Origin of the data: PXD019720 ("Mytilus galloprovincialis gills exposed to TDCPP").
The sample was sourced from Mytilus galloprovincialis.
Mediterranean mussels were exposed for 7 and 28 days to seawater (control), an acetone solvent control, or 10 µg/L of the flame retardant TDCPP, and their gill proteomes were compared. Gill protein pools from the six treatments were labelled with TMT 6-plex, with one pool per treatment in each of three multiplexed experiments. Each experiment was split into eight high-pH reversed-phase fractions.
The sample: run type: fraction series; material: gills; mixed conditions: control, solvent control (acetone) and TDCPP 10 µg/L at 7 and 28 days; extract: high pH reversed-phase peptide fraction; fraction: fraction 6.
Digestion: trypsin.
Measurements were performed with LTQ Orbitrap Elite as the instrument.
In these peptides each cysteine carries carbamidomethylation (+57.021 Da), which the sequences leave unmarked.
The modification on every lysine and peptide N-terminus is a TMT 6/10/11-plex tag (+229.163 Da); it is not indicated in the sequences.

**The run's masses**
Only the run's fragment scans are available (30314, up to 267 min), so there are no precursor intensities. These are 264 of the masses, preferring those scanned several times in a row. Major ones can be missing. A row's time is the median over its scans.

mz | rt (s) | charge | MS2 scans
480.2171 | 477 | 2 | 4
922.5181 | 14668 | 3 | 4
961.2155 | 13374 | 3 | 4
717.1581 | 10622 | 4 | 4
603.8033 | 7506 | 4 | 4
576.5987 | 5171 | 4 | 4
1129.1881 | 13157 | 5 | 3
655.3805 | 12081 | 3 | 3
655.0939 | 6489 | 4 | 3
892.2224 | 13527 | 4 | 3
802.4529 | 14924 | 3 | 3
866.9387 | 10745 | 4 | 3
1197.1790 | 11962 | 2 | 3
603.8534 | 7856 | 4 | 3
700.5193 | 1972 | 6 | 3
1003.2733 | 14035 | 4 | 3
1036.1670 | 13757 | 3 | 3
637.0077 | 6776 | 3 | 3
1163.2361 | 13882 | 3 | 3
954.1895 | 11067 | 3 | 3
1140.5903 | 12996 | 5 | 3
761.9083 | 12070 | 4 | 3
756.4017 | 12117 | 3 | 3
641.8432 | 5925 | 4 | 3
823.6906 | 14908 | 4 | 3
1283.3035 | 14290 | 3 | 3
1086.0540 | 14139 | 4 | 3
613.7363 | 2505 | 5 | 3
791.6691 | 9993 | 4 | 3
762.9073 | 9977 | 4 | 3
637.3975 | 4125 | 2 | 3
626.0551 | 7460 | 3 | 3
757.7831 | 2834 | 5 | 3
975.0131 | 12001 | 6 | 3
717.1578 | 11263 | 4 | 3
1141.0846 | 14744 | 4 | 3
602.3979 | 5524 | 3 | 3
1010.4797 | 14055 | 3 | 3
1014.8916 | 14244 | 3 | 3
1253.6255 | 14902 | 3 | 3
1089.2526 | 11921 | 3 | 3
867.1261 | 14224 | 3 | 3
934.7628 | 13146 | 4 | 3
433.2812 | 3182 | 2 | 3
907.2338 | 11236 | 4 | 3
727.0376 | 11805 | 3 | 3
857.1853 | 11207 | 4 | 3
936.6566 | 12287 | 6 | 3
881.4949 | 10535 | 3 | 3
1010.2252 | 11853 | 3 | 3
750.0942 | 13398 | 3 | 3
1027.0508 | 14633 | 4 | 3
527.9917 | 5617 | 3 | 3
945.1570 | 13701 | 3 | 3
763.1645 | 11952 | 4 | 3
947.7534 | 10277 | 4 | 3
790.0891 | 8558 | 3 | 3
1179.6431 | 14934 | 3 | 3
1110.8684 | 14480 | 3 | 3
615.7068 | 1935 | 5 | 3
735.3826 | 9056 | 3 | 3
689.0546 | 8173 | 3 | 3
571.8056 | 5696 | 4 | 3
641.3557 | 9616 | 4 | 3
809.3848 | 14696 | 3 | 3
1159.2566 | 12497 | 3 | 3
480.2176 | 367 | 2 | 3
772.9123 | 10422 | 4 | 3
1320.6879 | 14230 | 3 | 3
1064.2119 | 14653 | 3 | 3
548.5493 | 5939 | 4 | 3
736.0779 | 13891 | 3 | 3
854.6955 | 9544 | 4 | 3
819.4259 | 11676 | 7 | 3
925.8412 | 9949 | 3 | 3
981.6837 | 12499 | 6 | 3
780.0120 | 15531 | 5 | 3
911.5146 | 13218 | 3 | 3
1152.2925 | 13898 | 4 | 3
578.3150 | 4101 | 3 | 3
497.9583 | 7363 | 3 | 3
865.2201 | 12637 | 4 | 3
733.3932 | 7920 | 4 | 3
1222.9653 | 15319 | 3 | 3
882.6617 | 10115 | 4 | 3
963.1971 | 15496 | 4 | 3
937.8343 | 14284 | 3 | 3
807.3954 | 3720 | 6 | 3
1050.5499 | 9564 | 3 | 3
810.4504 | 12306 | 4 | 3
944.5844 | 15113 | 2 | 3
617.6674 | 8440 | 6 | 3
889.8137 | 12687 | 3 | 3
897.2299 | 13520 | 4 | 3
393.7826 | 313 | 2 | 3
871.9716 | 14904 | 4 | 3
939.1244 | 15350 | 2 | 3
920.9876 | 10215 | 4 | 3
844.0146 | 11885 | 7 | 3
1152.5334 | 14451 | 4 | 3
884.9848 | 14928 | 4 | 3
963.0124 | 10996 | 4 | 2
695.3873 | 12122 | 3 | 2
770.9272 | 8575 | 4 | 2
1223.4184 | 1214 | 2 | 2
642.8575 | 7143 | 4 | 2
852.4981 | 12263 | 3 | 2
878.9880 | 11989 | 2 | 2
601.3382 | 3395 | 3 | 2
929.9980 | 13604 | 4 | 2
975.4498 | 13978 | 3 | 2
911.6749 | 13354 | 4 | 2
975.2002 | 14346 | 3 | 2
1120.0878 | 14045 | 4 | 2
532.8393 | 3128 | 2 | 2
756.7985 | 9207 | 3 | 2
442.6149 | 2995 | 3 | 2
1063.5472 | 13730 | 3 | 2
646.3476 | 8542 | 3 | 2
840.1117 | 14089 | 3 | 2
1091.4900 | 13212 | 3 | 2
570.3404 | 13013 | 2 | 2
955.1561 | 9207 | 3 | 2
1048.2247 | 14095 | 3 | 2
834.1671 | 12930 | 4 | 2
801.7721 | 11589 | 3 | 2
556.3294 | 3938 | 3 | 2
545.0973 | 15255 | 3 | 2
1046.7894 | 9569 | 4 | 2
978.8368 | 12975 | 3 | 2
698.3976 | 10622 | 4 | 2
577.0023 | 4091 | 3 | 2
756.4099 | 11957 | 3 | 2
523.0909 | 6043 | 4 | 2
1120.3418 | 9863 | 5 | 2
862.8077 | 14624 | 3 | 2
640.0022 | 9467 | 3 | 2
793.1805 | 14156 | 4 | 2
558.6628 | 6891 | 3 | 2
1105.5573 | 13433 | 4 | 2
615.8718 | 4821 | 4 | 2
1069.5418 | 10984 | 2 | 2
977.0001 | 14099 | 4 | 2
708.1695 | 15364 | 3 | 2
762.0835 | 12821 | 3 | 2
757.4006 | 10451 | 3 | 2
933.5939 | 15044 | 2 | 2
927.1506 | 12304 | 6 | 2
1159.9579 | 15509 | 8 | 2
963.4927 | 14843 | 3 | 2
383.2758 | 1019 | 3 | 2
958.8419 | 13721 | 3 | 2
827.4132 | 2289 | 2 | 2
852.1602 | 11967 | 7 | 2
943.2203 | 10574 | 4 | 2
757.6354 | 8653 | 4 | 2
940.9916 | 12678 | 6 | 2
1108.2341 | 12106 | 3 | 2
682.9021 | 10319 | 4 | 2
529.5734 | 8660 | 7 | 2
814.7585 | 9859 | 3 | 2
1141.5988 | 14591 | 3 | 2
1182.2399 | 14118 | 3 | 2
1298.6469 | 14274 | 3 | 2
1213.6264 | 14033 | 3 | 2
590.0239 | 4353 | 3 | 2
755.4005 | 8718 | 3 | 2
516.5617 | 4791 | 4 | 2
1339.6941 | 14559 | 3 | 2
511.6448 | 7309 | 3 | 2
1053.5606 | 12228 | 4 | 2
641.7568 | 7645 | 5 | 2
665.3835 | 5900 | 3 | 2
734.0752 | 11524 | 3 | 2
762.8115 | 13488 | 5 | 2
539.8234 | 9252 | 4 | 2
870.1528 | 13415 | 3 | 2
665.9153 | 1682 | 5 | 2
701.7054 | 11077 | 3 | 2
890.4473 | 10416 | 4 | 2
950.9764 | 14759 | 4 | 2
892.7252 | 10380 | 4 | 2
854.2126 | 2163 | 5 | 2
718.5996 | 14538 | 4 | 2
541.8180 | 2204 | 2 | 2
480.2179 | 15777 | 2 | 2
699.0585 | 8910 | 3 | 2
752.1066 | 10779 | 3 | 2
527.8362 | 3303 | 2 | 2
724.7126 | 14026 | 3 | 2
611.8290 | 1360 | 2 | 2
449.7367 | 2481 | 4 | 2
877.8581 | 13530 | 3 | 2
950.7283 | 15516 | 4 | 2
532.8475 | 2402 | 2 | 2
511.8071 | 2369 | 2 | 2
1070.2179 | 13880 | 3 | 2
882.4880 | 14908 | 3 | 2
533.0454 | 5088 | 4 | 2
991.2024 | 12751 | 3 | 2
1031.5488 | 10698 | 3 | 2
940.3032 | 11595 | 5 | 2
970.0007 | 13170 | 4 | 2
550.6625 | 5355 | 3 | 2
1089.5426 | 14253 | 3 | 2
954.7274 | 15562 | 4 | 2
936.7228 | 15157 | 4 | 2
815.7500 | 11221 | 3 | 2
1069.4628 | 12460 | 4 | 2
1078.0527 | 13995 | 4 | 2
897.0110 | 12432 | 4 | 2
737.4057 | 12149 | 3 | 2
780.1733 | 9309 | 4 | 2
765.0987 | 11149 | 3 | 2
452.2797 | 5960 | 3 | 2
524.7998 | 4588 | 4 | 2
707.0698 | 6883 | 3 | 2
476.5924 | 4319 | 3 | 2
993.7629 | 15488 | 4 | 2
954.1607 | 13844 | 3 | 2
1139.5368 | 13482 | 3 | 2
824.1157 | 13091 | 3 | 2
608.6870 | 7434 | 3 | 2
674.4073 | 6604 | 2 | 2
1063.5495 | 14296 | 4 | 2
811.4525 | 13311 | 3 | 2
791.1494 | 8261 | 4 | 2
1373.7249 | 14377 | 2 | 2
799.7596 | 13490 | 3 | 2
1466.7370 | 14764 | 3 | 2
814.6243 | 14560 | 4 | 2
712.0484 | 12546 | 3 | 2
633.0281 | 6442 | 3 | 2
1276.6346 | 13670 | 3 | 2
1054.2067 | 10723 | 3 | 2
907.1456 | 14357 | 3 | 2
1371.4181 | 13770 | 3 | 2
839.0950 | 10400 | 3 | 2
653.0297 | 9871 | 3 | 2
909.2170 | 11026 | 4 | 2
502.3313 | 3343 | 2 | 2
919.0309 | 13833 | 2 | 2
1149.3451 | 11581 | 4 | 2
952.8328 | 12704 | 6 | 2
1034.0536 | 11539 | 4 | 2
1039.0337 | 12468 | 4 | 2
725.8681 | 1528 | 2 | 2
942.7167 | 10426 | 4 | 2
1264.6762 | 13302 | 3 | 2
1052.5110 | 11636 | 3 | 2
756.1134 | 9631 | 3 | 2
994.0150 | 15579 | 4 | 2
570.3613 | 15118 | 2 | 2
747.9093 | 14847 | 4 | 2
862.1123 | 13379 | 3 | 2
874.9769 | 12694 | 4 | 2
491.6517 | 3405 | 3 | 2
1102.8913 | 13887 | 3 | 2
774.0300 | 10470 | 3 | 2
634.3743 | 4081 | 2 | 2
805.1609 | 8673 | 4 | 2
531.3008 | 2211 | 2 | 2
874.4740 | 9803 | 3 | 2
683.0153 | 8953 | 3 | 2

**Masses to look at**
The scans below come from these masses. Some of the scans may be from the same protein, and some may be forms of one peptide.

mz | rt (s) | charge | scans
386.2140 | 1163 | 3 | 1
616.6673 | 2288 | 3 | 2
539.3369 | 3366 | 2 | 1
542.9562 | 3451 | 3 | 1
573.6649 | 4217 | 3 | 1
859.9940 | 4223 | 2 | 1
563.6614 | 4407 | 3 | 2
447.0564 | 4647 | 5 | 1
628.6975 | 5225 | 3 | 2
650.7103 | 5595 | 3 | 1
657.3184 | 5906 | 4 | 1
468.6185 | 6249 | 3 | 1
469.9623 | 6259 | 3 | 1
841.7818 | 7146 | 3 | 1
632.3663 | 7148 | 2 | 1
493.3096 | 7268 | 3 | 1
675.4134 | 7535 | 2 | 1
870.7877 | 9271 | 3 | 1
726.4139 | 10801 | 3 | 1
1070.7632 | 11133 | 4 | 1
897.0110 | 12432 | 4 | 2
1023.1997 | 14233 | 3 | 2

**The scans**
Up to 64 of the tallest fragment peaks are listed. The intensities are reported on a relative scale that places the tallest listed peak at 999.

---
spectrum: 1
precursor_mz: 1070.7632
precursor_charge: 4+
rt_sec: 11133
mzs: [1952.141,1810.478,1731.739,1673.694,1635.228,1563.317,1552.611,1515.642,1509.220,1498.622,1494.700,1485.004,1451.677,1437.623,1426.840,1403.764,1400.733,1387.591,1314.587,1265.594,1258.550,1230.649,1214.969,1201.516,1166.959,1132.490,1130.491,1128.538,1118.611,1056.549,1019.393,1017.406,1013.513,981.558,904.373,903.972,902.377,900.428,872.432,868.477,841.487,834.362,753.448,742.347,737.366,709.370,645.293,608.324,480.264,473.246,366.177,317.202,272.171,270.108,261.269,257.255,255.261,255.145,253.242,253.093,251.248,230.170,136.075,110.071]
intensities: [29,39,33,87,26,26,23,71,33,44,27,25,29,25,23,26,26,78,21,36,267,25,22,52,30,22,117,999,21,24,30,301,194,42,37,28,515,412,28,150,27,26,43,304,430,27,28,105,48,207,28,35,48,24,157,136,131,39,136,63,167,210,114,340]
Ions assigned: no ion series assigned
Best candidate: no reliable match

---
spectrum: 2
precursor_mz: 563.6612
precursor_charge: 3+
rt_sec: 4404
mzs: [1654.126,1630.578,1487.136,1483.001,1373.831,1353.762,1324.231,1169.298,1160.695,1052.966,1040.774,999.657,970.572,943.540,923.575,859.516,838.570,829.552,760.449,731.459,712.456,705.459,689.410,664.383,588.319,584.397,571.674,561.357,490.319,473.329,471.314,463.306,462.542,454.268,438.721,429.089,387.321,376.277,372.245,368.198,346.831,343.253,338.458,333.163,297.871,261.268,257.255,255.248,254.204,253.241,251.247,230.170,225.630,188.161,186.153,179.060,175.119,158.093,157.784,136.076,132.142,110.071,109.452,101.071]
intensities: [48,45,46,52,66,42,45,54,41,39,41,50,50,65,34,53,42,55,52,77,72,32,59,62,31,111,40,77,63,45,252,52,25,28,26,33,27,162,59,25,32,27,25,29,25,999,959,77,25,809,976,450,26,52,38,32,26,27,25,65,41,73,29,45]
Ions assigned: 376.277 [y1] | 463.306 [y2] | 664.383 [y4] | 372.245 [b2] | 471.314 [b3] | 584.397 [b4] | 712.456 [b5] | 101.071 [Imm-Q] | 230.170 [cleaved tag]
Best candidate: AAVLQANQNSSK 90%
Protein: a variant or close relative of Transglutaminase 1 (MGAL_10B017019, A0A8B6CJ09)
Likely also present: KLEVAQANK (3+, m/z 563.36): 490.319 [y2] | 561.357 [y3] | 689.410 [y4] | 760.449 [y5] | 829.552 [b3] | 859.516 [y6] | 999.657 [b5]

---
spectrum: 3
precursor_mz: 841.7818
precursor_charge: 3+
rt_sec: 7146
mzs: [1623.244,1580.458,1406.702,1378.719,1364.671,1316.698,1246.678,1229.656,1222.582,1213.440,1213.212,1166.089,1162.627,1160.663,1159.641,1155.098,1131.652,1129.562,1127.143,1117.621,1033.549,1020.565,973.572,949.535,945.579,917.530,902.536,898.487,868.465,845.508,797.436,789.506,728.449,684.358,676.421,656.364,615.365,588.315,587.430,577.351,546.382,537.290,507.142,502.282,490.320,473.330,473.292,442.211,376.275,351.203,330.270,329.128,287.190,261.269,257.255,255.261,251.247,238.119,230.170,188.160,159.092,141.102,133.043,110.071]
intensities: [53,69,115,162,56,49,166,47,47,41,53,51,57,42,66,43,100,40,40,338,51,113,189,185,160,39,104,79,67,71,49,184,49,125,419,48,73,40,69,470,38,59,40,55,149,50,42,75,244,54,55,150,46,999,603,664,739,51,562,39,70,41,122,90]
Ions assigned: 376.275 [y1] | 490.320 [y2] | 577.351 [y3] | 676.421 [y4] | 789.506 [y5] | 949.535 [y6] | 1020.565 [y7] | 1117.621 [y8] | 1364.671 [y10] | 587.430 [b1] | 845.508 [b3] | 902.536 [b4] | 973.572 [b5] | 1159.641 [b6] | 1246.678 [b7] | 1406.702 [b8] | 473.292 [y2-NH3] | 502.282 [y7-NH3^2+] | 1229.656 [b7-NH3] | 945.579 [a5] | 1131.652 [a6] | 1378.719 [a8] | 329.128 [CPA internal] | 442.211 [PACL internal] | 133.043 [Imm-C(cam)] | 159.092 [Imm-W] | 230.170 [cleaved tag]
Best candidate: KEEGAWSCPACLVSNK 99%
Protein: a variant or close relative of Nuclear pore complex protein Nup153 (MGAL_10B086881, A0A8B6H8V2)

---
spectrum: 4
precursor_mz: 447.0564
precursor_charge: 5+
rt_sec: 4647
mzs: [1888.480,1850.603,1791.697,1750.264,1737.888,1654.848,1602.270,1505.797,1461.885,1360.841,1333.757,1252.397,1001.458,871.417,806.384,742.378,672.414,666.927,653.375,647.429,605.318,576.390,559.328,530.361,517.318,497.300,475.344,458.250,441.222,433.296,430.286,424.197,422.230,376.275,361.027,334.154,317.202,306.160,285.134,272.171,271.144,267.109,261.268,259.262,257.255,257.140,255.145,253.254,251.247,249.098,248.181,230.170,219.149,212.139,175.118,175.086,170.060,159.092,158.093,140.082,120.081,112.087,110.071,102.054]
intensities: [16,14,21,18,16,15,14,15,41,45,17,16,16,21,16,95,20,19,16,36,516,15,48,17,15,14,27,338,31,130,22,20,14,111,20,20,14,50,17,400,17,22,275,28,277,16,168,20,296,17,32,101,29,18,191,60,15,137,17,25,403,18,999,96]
Ions assigned: 175.118 [y1] | 272.171 [y2] | 458.250 [y3] | 605.318 [y4] | 742.378 [y5] | 871.417 [y6] | 334.154 [y7^3+] | 530.361 [b3^2+] | 1360.841 [b6] | 497.300 [b7^3+] | 158.093 [y1-NH3] | 255.145 [y2-NH3] | 441.222 [y3-NH3] | 672.414 [b6-NH3^2+] | 249.098 [EH-H2O internal] | 257.140 [HF-CO internal] | 267.109 [EH internal] | 285.134 [HF internal] | 102.054 [Imm-E] | 110.071 [Imm-H] | 112.087 [Imm-R-NH3] | 120.081 [Imm-F] | 159.092 [Imm-W] | 230.170 [cleaved tag]
Best candidate: KKDATEEHFWPR 99%
Protein: Cytosolic prostaglandin-E synthase (MGAL_10B034793, A0A8B6CE94)

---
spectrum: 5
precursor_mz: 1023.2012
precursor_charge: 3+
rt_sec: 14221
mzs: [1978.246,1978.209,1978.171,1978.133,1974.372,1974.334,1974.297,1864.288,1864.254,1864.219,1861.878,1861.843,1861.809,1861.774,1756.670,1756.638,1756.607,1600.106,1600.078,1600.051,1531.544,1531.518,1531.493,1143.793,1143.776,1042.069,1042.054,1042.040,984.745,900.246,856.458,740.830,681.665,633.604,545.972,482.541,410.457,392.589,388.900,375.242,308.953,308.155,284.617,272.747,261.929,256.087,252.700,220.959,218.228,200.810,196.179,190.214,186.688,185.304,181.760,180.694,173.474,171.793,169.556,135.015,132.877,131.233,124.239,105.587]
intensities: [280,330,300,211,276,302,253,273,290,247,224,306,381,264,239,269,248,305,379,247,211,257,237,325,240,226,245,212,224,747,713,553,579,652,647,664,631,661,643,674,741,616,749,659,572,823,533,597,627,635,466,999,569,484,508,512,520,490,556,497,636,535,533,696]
Ions assigned: no ion series assigned
Best candidate: unassigned

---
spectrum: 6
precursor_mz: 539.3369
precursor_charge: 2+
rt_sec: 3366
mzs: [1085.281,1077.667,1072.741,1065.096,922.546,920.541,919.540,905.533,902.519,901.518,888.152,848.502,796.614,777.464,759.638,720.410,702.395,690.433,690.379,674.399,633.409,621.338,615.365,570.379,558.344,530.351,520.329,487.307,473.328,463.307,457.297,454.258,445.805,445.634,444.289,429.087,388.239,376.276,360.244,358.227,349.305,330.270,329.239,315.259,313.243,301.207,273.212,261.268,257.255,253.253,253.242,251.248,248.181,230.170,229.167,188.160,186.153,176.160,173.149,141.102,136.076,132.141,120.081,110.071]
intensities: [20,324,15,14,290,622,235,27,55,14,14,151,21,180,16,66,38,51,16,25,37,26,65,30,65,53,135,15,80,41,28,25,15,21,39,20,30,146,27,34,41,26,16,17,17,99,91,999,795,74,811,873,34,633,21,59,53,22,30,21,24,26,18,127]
Ions assigned: 376.276 [y1] | 520.329 [y3] | 690.433 [y5] | 777.464 [y6] | 301.207 [b1] | 388.239 [b2] | 487.307 [b3] | 558.344 [b4] | 702.395 [b6] | 273.212 [a1] | 360.244 [a2] | 530.351 [a4] | 674.399 [a6] | 1077.667 [parent] | 230.170 [cleaved tag]
Best candidate: ASVASGK 20%; else ASVAGSK 10%
The peaks leave doubt about the order of one residue pair.
Protein: Enolase 4 (MGAL_10B090922, A0A8B6H7U9), if the peptide is right

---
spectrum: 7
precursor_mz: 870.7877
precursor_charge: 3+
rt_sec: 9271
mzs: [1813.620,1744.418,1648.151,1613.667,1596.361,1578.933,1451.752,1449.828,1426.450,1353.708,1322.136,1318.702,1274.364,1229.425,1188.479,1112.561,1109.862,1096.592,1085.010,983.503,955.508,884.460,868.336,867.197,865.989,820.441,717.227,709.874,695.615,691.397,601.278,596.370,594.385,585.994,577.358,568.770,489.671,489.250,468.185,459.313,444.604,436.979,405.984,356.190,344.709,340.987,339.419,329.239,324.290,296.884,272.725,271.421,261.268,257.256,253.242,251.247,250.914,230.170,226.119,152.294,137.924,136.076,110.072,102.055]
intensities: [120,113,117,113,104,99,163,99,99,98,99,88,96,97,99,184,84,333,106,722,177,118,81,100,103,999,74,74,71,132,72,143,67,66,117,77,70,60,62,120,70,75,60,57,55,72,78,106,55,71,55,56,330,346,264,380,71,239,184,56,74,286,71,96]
Ions assigned: 329.239 [b1] | 577.358 [b3] | 691.397 [b4] | 820.441 [b5] | 983.503 [b6] | 1096.592 [b7] | 459.313 [y2-CH4SO] | 596.370 [y3-CH4SO] | 884.460 [y5-CH4SO] | 1353.708 [y9-CH4SO] | 955.508 [a6] | 102.055 [Imm-E] | 110.072 [Imm-H] | 136.076 [Imm-Y] | 230.170 [cleaved tag]
Best candidate: VTFNEYLPQLVEQCHM[+15.9949]K 90%
Protein: Transglutaminase 1 (MGAL_10B017019, A0A8B6CJ09)

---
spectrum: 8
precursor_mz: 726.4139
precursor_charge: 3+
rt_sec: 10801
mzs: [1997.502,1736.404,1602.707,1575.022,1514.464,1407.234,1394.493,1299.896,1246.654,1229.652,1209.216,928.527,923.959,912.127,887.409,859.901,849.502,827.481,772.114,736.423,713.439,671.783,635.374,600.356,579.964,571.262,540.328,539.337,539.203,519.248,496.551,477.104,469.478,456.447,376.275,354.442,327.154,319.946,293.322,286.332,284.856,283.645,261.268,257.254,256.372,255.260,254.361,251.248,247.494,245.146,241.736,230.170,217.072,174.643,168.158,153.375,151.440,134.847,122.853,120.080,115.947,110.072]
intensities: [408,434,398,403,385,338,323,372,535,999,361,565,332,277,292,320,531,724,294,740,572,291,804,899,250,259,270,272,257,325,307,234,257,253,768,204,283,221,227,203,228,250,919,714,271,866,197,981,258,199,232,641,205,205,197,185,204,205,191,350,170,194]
Ions assigned: 376.275 [y1] | 635.374 [y3] | 736.423 [y4] | 849.502 [y5] | 600.356 [b3] | 713.439 [b4] | 827.481 [b5] | 928.527 [b6] | 1229.652 [b9] | 230.170 [cleaved tag]
Best candidate: LEQLNTVSDVLTCVK 99%
Protein: Enolase 4 (MGAL_10B090922, A0A8B6H7U9)

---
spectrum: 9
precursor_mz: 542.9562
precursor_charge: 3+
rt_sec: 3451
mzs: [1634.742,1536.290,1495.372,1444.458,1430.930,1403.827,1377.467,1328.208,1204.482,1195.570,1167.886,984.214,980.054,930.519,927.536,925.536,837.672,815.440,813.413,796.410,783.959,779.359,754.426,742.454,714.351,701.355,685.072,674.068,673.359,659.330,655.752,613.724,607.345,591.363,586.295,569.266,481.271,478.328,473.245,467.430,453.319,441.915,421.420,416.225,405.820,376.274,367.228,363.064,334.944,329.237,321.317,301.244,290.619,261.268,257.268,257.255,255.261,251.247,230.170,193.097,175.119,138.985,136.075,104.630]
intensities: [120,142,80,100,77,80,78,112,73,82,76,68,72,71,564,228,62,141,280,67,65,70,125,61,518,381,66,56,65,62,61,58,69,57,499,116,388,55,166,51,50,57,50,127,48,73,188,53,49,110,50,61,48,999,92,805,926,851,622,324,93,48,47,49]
Ions assigned: no ion series assigned
Best candidate: no peptide assigned

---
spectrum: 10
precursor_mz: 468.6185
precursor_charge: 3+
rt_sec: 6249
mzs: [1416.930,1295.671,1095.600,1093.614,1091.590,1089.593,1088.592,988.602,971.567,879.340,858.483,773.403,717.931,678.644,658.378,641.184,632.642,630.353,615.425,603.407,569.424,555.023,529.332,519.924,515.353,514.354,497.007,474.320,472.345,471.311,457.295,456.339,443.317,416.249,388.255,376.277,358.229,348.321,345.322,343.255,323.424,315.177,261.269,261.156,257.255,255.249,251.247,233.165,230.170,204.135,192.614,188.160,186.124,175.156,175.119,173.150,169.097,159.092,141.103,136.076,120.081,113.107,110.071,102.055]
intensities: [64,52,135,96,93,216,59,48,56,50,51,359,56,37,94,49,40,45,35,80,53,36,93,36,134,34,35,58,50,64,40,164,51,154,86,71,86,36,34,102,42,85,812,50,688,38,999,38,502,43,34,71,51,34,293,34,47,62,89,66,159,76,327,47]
Ions assigned: 175.119 [y1] | 988.602 [y6] | 416.249 [b1] | 529.332 [b2] | 658.378 [b3] | 773.403 [b4] | 515.353 [y2-NH3] | 858.483 [y5-NH3] | 971.567 [y6-NH3] | 388.255 [a1] | 102.055 [Imm-E] | 159.092 [Imm-W] | 230.170 [cleaved tag]
Best candidate: WLEDVKR 90%
Protein: Ras-related protein Rab-43 (MGAL_10B005421, A0A8B6GN73)

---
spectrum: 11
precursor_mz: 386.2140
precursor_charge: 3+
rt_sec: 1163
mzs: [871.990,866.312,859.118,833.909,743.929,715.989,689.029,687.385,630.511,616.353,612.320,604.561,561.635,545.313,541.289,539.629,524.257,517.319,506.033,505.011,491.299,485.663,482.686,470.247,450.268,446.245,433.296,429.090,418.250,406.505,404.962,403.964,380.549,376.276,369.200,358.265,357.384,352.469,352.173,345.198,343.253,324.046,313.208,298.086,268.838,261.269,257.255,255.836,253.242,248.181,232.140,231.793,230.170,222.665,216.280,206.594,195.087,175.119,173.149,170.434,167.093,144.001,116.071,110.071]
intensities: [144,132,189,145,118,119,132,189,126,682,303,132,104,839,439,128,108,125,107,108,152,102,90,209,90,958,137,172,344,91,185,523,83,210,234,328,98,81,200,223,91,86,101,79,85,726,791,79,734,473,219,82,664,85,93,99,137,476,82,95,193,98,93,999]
Ions assigned: 175.119 [y1] | 232.140 [y2] | 369.200 [y3] | 470.247 [y4] | 541.289 [y5] | 612.320 [y6] | 345.198 [b1] | 446.245 [b2] | 545.313 [b3] | 616.353 [b4] | 687.385 [b5] | 352.173 [y3-NH3] | 524.257 [y5-NH3] | 418.250 [a2] | 517.319 [a3] | 167.093 [HG-CO internal] | 195.087 [HG internal] | 110.071 [Imm-H] | 230.170 [cleaved tag]
Best candidate: DTVAATHGR 99%
Protein: protein-tyrosine-phosphatase (MGAL_10B063198, A0A8B6H1I7)

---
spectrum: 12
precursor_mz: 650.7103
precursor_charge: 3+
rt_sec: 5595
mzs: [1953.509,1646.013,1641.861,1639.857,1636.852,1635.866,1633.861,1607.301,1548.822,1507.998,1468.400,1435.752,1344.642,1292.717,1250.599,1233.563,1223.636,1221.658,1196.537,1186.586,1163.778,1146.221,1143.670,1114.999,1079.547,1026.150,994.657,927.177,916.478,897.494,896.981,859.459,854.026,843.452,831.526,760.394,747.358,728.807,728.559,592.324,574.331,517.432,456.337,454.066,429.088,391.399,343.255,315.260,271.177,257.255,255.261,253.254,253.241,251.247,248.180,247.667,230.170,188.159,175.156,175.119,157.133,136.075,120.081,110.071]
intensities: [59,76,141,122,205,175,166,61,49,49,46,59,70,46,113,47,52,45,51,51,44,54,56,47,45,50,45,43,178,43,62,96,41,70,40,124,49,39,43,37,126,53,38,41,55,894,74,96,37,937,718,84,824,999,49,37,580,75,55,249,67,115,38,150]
Ions assigned: 175.119 [y1] | 574.331 [y5] | 760.394 [y7] | 859.459 [y8] | 916.478 [y9] | 1079.547 [y10] | 1250.599 [y12] | 343.255 [b1] | 271.177 [y2-NH3] | 315.260 [a1] | 136.075 [Imm-Y] | 230.170 [cleaved tag]
Best candidate: LKGNYGVGETNALR 90%
Protein: DUF268 domain-containing protein (MGAL_10B052326, A0A8B6CV75)

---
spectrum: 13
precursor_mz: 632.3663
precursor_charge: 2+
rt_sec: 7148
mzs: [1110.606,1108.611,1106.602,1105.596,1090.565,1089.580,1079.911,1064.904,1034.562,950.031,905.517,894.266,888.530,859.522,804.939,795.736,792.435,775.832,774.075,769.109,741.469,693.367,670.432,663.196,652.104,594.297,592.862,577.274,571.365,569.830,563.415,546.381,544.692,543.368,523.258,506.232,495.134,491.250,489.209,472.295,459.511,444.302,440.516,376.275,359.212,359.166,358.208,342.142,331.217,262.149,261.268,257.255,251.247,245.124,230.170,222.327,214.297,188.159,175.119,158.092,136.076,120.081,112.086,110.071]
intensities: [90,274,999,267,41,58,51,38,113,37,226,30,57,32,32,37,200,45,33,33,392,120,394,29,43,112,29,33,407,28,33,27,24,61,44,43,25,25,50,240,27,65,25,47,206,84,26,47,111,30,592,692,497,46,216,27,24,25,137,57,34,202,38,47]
Ions assigned: 175.119 [y1] | 262.149 [y2] | 523.258 [y4] | 594.297 [y5] | 693.367 [y6] | 792.435 [y7] | 905.517 [y8] | 359.212 [b1] | 472.295 [b2] | 571.365 [b3] | 670.432 [b4] | 741.469 [b5] | 888.530 [b6] | 158.092 [y1-NH3] | 245.124 [y2-NH3] | 359.166 [y3-NH3] | 506.232 [y4-NH3] | 577.274 [y5-NH3] | 331.217 [a1] | 444.302 [a2] | 543.368 [a3] | 112.086 [Imm-R-NH3] | 120.081 [Imm-F] | 230.170 [cleaved tag]
Best candidate: ELVVAFNSR 99%
Protein: Transglutaminase 1 (MGAL_10B017019, A0A8B6CJ09)

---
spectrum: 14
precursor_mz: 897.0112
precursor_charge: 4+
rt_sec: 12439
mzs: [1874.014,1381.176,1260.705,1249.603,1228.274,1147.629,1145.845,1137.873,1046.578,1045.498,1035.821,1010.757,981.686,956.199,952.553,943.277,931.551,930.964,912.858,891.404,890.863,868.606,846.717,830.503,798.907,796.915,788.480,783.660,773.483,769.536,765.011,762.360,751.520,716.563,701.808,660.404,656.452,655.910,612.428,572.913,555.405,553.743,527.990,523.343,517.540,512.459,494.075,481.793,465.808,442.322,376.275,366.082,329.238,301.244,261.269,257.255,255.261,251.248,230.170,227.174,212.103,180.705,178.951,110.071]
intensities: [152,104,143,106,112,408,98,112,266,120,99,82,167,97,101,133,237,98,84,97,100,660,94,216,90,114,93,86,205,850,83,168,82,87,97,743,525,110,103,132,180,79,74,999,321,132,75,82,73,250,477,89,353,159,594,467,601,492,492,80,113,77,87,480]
Ions assigned: 376.275 [y1] | 523.343 [y2] | 660.404 [y3] | 773.483 [y4] | 830.503 [y5] | 931.551 [y6] | 1046.578 [y7] | 1147.629 [y8] | 1260.705 [y9] | 329.238 [b1] | 442.322 [b2] | 555.405 [b3] | 656.452 [b4] | 769.536 [b5] | 868.606 [b6] | 981.686 [b7] | 751.520 [b5-H2O] | 301.244 [a1] | 212.103 [PN internal] | 227.174 [LL internal] | 762.360 [EDCK internal] | 110.071 [Imm-H] | 230.170 [cleaved tag]
Best candidate: VLLTIVLEDCKEPNIEITDTGLHFK 99%
Protein: Cytosolic prostaglandin-E synthase (MGAL_10B034793, A0A8B6CE94)

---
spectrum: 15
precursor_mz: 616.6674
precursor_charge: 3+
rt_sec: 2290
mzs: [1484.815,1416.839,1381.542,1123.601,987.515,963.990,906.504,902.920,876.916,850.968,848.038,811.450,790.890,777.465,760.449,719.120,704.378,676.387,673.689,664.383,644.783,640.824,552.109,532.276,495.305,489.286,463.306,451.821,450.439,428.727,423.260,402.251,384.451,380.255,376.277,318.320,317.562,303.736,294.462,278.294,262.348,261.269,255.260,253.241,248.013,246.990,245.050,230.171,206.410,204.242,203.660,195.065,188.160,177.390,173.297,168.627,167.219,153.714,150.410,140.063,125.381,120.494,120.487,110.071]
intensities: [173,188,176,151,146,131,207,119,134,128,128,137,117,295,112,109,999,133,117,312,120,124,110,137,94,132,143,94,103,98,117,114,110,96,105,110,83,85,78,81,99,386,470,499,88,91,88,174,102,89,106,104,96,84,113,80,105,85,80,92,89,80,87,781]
Ions assigned: 376.277 [y1] | 463.306 [y2] | 664.383 [y4] | 777.465 [y5] | 906.504 [y6] | 402.251 [b2] | 489.286 [b3] | 704.378 [b5] | 760.449 [y5-NH3] | 110.071 [Imm-H] | 230.171 [cleaved tag]
Best candidate: TASQSHTELSNSK 99%
Protein: protein-tyrosine-phosphatase (MGAL_10B063198, A0A8B6H1I7)

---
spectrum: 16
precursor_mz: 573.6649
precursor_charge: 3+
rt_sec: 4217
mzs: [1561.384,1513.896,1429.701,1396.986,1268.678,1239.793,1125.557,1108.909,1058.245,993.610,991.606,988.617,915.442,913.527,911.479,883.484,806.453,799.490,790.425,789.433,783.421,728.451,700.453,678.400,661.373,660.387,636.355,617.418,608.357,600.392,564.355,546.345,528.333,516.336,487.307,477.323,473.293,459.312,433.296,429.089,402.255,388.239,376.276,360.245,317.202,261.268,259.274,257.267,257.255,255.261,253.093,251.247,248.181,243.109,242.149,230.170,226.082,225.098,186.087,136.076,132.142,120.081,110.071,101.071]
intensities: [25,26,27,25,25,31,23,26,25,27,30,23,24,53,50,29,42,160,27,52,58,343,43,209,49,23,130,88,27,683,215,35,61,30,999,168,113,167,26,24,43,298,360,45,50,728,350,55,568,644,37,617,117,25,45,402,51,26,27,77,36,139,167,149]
Ions assigned: 376.276 [y1] | 477.323 [y2] | 564.355 [y3] | 678.400 [y4] | 806.453 [y5] | 317.202 [b1] | 388.239 [b2] | 487.307 [b3] | 600.392 [b4] | 728.451 [b5] | 799.490 [b6] | 913.527 [b7] | 546.345 [y3-H2O] | 660.387 [y4-H2O] | 661.373 [y4-NH3] | 789.433 [y5-NH3] | 360.245 [a2] | 459.312 [a3] | 700.453 [a5] | 186.087 [AN internal] | 242.149 [LQ internal] | 243.109 [NQ internal] | 101.071 [Imm-Q] | 230.170 [cleaved tag]
Best candidate: SAVLQANQNSTK 99%
Protein: Transglutaminase 1 (MGAL_10B017019, A0A8B6CJ09)

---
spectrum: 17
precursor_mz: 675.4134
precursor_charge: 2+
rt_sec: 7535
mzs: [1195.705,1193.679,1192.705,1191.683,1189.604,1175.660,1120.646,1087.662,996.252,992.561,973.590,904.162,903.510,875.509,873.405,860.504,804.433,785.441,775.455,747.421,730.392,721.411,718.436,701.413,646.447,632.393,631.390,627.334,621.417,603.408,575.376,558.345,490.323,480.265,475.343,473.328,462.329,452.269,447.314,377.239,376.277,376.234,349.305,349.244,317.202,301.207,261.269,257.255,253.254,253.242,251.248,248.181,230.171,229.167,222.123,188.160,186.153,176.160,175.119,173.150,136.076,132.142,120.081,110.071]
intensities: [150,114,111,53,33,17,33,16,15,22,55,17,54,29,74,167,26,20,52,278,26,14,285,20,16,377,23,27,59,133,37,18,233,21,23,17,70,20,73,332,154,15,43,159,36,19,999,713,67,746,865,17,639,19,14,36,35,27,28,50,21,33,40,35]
Ions assigned: no ion series assigned
Best candidate: none found

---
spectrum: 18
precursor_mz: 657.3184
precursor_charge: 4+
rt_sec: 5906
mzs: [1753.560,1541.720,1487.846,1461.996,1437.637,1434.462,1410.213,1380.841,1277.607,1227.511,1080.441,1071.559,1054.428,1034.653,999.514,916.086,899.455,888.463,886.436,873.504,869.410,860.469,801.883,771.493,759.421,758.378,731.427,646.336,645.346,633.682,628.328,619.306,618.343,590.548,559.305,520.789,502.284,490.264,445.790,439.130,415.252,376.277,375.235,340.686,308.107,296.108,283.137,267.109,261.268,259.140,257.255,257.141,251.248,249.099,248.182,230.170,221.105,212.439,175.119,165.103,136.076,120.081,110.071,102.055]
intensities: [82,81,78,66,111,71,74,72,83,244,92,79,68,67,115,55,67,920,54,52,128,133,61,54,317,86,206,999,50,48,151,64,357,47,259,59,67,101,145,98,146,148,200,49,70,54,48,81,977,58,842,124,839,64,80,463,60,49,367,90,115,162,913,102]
Ions assigned: 175.119 [y1] | 375.235 [y3] | 490.264 [y4] | 619.306 [y5] | 259.140 [y6^3+] | 415.252 [b2] | 502.284 [b3] | 559.305 [b4] | 646.336 [b5] | 759.421 [b6] | 888.463 [b7] | 758.378 [y6-NH3] | 886.436 [y7-NH3] | 999.514 [y8-NH3] | 1277.607 [y10-NH3] | 1437.637 [y11-NH3] | 628.328 [b5-H2O] | 618.343 [a5] | 731.427 [a6] | 860.469 [a7] | 249.099 [EH-H2O internal] | 267.109 [EH internal] | 308.107 [FC internal] | 439.130 [CYD internal] | 102.055 [Imm-E] | 110.071 [Imm-H] | 120.081 [Imm-F] | 136.076 [Imm-Y] | 230.170 [cleaved tag]
Best candidate: GQSGSIEHFCYDIQREDVTR 99%
Protein: Transglutaminase 1 (MGAL_10B017019, A0A8B6CJ09)

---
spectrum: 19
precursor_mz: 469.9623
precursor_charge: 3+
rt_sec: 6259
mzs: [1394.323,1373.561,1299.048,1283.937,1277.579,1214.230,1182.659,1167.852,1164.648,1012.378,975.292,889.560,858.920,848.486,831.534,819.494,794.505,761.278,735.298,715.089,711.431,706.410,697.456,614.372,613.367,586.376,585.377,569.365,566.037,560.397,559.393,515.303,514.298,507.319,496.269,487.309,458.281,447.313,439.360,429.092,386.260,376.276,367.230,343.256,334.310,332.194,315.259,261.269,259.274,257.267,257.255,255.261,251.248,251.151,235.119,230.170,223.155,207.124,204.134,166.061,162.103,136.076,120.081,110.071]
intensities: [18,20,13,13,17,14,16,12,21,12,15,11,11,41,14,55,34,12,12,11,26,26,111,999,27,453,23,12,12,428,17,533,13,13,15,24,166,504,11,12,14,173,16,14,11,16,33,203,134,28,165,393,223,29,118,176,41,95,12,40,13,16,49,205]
Ions assigned: 376.276 [y1] | 447.313 [y2] | 560.397 [y3] | 697.456 [y4] | 794.505 [y5] | 343.256 [b1] | 458.281 [b2] | 515.303 [b3] | 614.372 [b4] | 711.431 [b5] | 848.486 [b6] | 315.259 [a1] | 487.309 [a3] | 586.376 [a4] | 207.124 [PH-CO internal] | 223.155 [HL-CO internal] | 235.119 [PH internal] | 251.151 [HL internal] | 110.071 [Imm-H] | 230.170 [cleaved tag]
Best candidate: LDGVPHLAK 99%
Protein: D-arabinono-1,4-lactone oxidase C-terminal domain-containing protein (MGAL_10B079967, A0A8B6GYD2)

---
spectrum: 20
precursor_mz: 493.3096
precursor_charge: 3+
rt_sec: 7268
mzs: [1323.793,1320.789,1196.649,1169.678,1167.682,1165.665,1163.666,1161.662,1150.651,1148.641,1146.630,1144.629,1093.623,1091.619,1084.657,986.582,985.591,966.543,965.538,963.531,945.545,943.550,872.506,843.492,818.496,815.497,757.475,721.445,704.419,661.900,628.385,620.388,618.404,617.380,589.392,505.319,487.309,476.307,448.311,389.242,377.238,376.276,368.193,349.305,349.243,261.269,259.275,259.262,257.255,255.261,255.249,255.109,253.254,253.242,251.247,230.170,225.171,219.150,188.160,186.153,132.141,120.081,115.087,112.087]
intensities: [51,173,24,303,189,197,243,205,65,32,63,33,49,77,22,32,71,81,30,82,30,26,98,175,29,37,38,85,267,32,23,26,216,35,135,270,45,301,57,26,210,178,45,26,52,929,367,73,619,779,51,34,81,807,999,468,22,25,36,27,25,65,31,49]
Ions assigned: 376.276 [y1] | 505.319 [y2] | 618.404 [y3] | 377.238 [b1] | 476.307 [b2] | 589.392 [b3] | 704.419 [b4] | 487.309 [b6^2+] | 757.475 [y4-NH3] | 872.506 [y5-NH3] | 985.591 [y6-NH3] | 843.492 [b5-NH3] | 349.243 [a1] | 448.311 [a2] | 112.087 [Imm-R-NH3] | 120.081 [Imm-F] | 230.170 [cleaved tag]
Best candidate: FVLDRLEK 99%
Protein: NADH dehydrogenase [ubiquinone] 1 alpha subcomplex subunit 9, mitochondrial (MGAL_10B029615, A0A8B6DFM5)

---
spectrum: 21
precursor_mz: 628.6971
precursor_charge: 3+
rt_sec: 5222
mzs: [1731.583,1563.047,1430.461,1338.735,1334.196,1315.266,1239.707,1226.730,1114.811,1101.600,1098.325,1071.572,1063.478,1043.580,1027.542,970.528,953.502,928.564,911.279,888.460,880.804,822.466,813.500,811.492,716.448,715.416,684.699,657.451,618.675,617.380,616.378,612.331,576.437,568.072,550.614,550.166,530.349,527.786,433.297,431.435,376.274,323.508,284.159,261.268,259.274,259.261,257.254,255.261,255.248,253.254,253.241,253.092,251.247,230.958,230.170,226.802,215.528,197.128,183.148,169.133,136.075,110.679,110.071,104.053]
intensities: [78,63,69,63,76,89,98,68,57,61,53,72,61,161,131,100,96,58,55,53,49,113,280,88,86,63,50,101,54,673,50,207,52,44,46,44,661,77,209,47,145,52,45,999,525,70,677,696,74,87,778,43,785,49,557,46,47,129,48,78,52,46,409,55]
Ions assigned: 376.274 [y1] | 433.297 [y2] | 530.349 [y3] | 617.380 [y4] | 716.448 [y5] | 813.500 [y6] | 970.528 [b6] | 1071.572 [b7] | 612.331 [b3-NH3] | 822.466 [b5-NH3] | 953.502 [b6-NH3] | 1043.580 [a7] | 284.159 [PVS internal] | 104.053 [Imm-M] | 230.170 [cleaved tag]
Best candidate: DRQPLMTPVSPGK 99%
Protein: GH29D-like beta-sandwich domain-containing protein (MGAL_10B052895, A0A8B6BV77)

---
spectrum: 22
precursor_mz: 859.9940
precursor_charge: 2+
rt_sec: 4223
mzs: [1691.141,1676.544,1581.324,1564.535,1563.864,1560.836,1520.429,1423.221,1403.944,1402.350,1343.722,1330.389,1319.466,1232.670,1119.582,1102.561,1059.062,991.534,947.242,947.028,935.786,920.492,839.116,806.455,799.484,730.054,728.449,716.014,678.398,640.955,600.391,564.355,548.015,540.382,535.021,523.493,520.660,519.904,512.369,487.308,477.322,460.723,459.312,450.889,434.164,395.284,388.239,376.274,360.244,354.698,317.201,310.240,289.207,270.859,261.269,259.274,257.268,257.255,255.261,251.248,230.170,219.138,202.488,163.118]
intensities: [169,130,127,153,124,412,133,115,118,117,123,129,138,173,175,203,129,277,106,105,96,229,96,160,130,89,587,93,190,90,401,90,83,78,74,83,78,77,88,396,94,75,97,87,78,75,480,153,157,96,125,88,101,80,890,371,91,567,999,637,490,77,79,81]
The same neutral mass as scan 16, at another charge and at about the same time. The peaks in common include that scan's b4, b5, b6, y1, y2, y3, y4 and y5.
Ions assigned: 376.274 [y1] | 477.322 [y2] | 564.355 [y3] | 678.398 [y4] | 806.455 [y5] | 920.492 [y6] | 991.534 [y7] | 1119.582 [y8] | 1232.670 [y9] | 317.201 [b1] | 388.239 [b2] | 487.308 [b3] | 600.391 [b4] | 728.449 [b5] | 799.484 [b6] | 1343.722 [b11] | 1102.561 [y8-NH3] | 289.207 [a1] | 360.244 [a2] | 459.312 [a3] | 230.170 [cleaved tag]
Best candidate: SAVLQANQNSTK 99%
Protein: Transglutaminase 1 (MGAL_10B017019, A0A8B6CJ09)

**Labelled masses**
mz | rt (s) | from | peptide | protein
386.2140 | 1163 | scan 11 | DTVAATHGR | protein-tyrosine-phosphatase (A0A8B6H1I7)
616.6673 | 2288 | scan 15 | TASQSHTELSNSK | protein-tyrosine-phosphatase (A0A8B6H1I7)
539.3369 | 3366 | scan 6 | ASVASGK (only a guess) | Enolase 4 (A0A8B6H7U9), if the peptide is right
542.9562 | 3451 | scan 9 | unknown | -
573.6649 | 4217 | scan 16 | SAVLQANQNSTK | Transglutaminase 1 (A0A8B6CJ09)
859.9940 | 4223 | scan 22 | SAVLQANQNSTK | Transglutaminase 1 (A0A8B6CJ09)
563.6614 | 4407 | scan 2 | AAVLQANQNSSK | a variant or close relative of Transglutaminase 1 (A0A8B6CJ09)
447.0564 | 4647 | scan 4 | KKDATEEHFWPR | Cytosolic prostaglandin-E synthase (A0A8B6CE94)
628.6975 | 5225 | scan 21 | DRQPLMTPVSPGK | GH29D-like beta-sandwich domain-containing protein (A0A8B6BV77)
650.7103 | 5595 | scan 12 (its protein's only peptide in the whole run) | LKGNYGVGETNALR | DUF268 domain-containing protein (A0A8B6CV75) (rests on one peptide)
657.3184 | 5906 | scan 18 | GQSGSIEHFCYDIQREDVTR | Transglutaminase 1 (A0A8B6CJ09)
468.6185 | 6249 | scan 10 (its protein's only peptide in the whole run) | WLEDVKR | Ras-related protein Rab-43 (A0A8B6GN73) (rests on one peptide)
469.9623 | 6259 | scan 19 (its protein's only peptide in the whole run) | LDGVPHLAK | D-arabinono-1,4-lactone oxidase C-terminal domain-containing protein (A0A8B6GYD2) (rests on one peptide)
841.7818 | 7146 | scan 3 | KEEGAWSCPACLVSNK | a variant or close relative of Nuclear pore complex protein Nup153 (A0A8B6H8V2)
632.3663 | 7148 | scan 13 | ELVVAFNSR | Transglutaminase 1 (A0A8B6CJ09)
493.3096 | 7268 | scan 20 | FVLDRLEK | NADH dehydrogenase [ubiquinone] 1 alpha subcomplex subunit 9, mitochondrial (A0A8B6DFM5)
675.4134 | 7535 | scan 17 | unknown | -
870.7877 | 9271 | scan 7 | VTFNEYLPQLVEQCHM[+15.9949]K | Transglutaminase 1 (A0A8B6CJ09)
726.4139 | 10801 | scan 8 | LEQLNTVSDVLTCVK | Enolase 4 (A0A8B6H7U9)
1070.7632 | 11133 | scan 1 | unknown | -
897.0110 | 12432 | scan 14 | VLLTIVLEDCKEPNIEITDTGLHFK | Cytosolic prostaglandin-E synthase (A0A8B6CE94)
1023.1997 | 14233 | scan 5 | unknown | -

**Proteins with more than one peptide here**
- Scans 2, 7, 13, 16, 18 and 22: 5 peptides of Transglutaminase 1 (MGAL_10B017019, A0A8B6CJ09) or of its close relatives.
- Scans 4 and 14: 2 peptides of Cytosolic prostaglandin-E synthase (MGAL_10B034793, A0A8B6CE94). These scans cover residues 36-60 and 100-111 of its 192 residues.
- Scans 11 and 15: 2 peptides of protein-tyrosine-phosphatase (MGAL_10B063198, A0A8B6H1I7). These scans cover residues 49-57 and 447-459 of its 785 residues.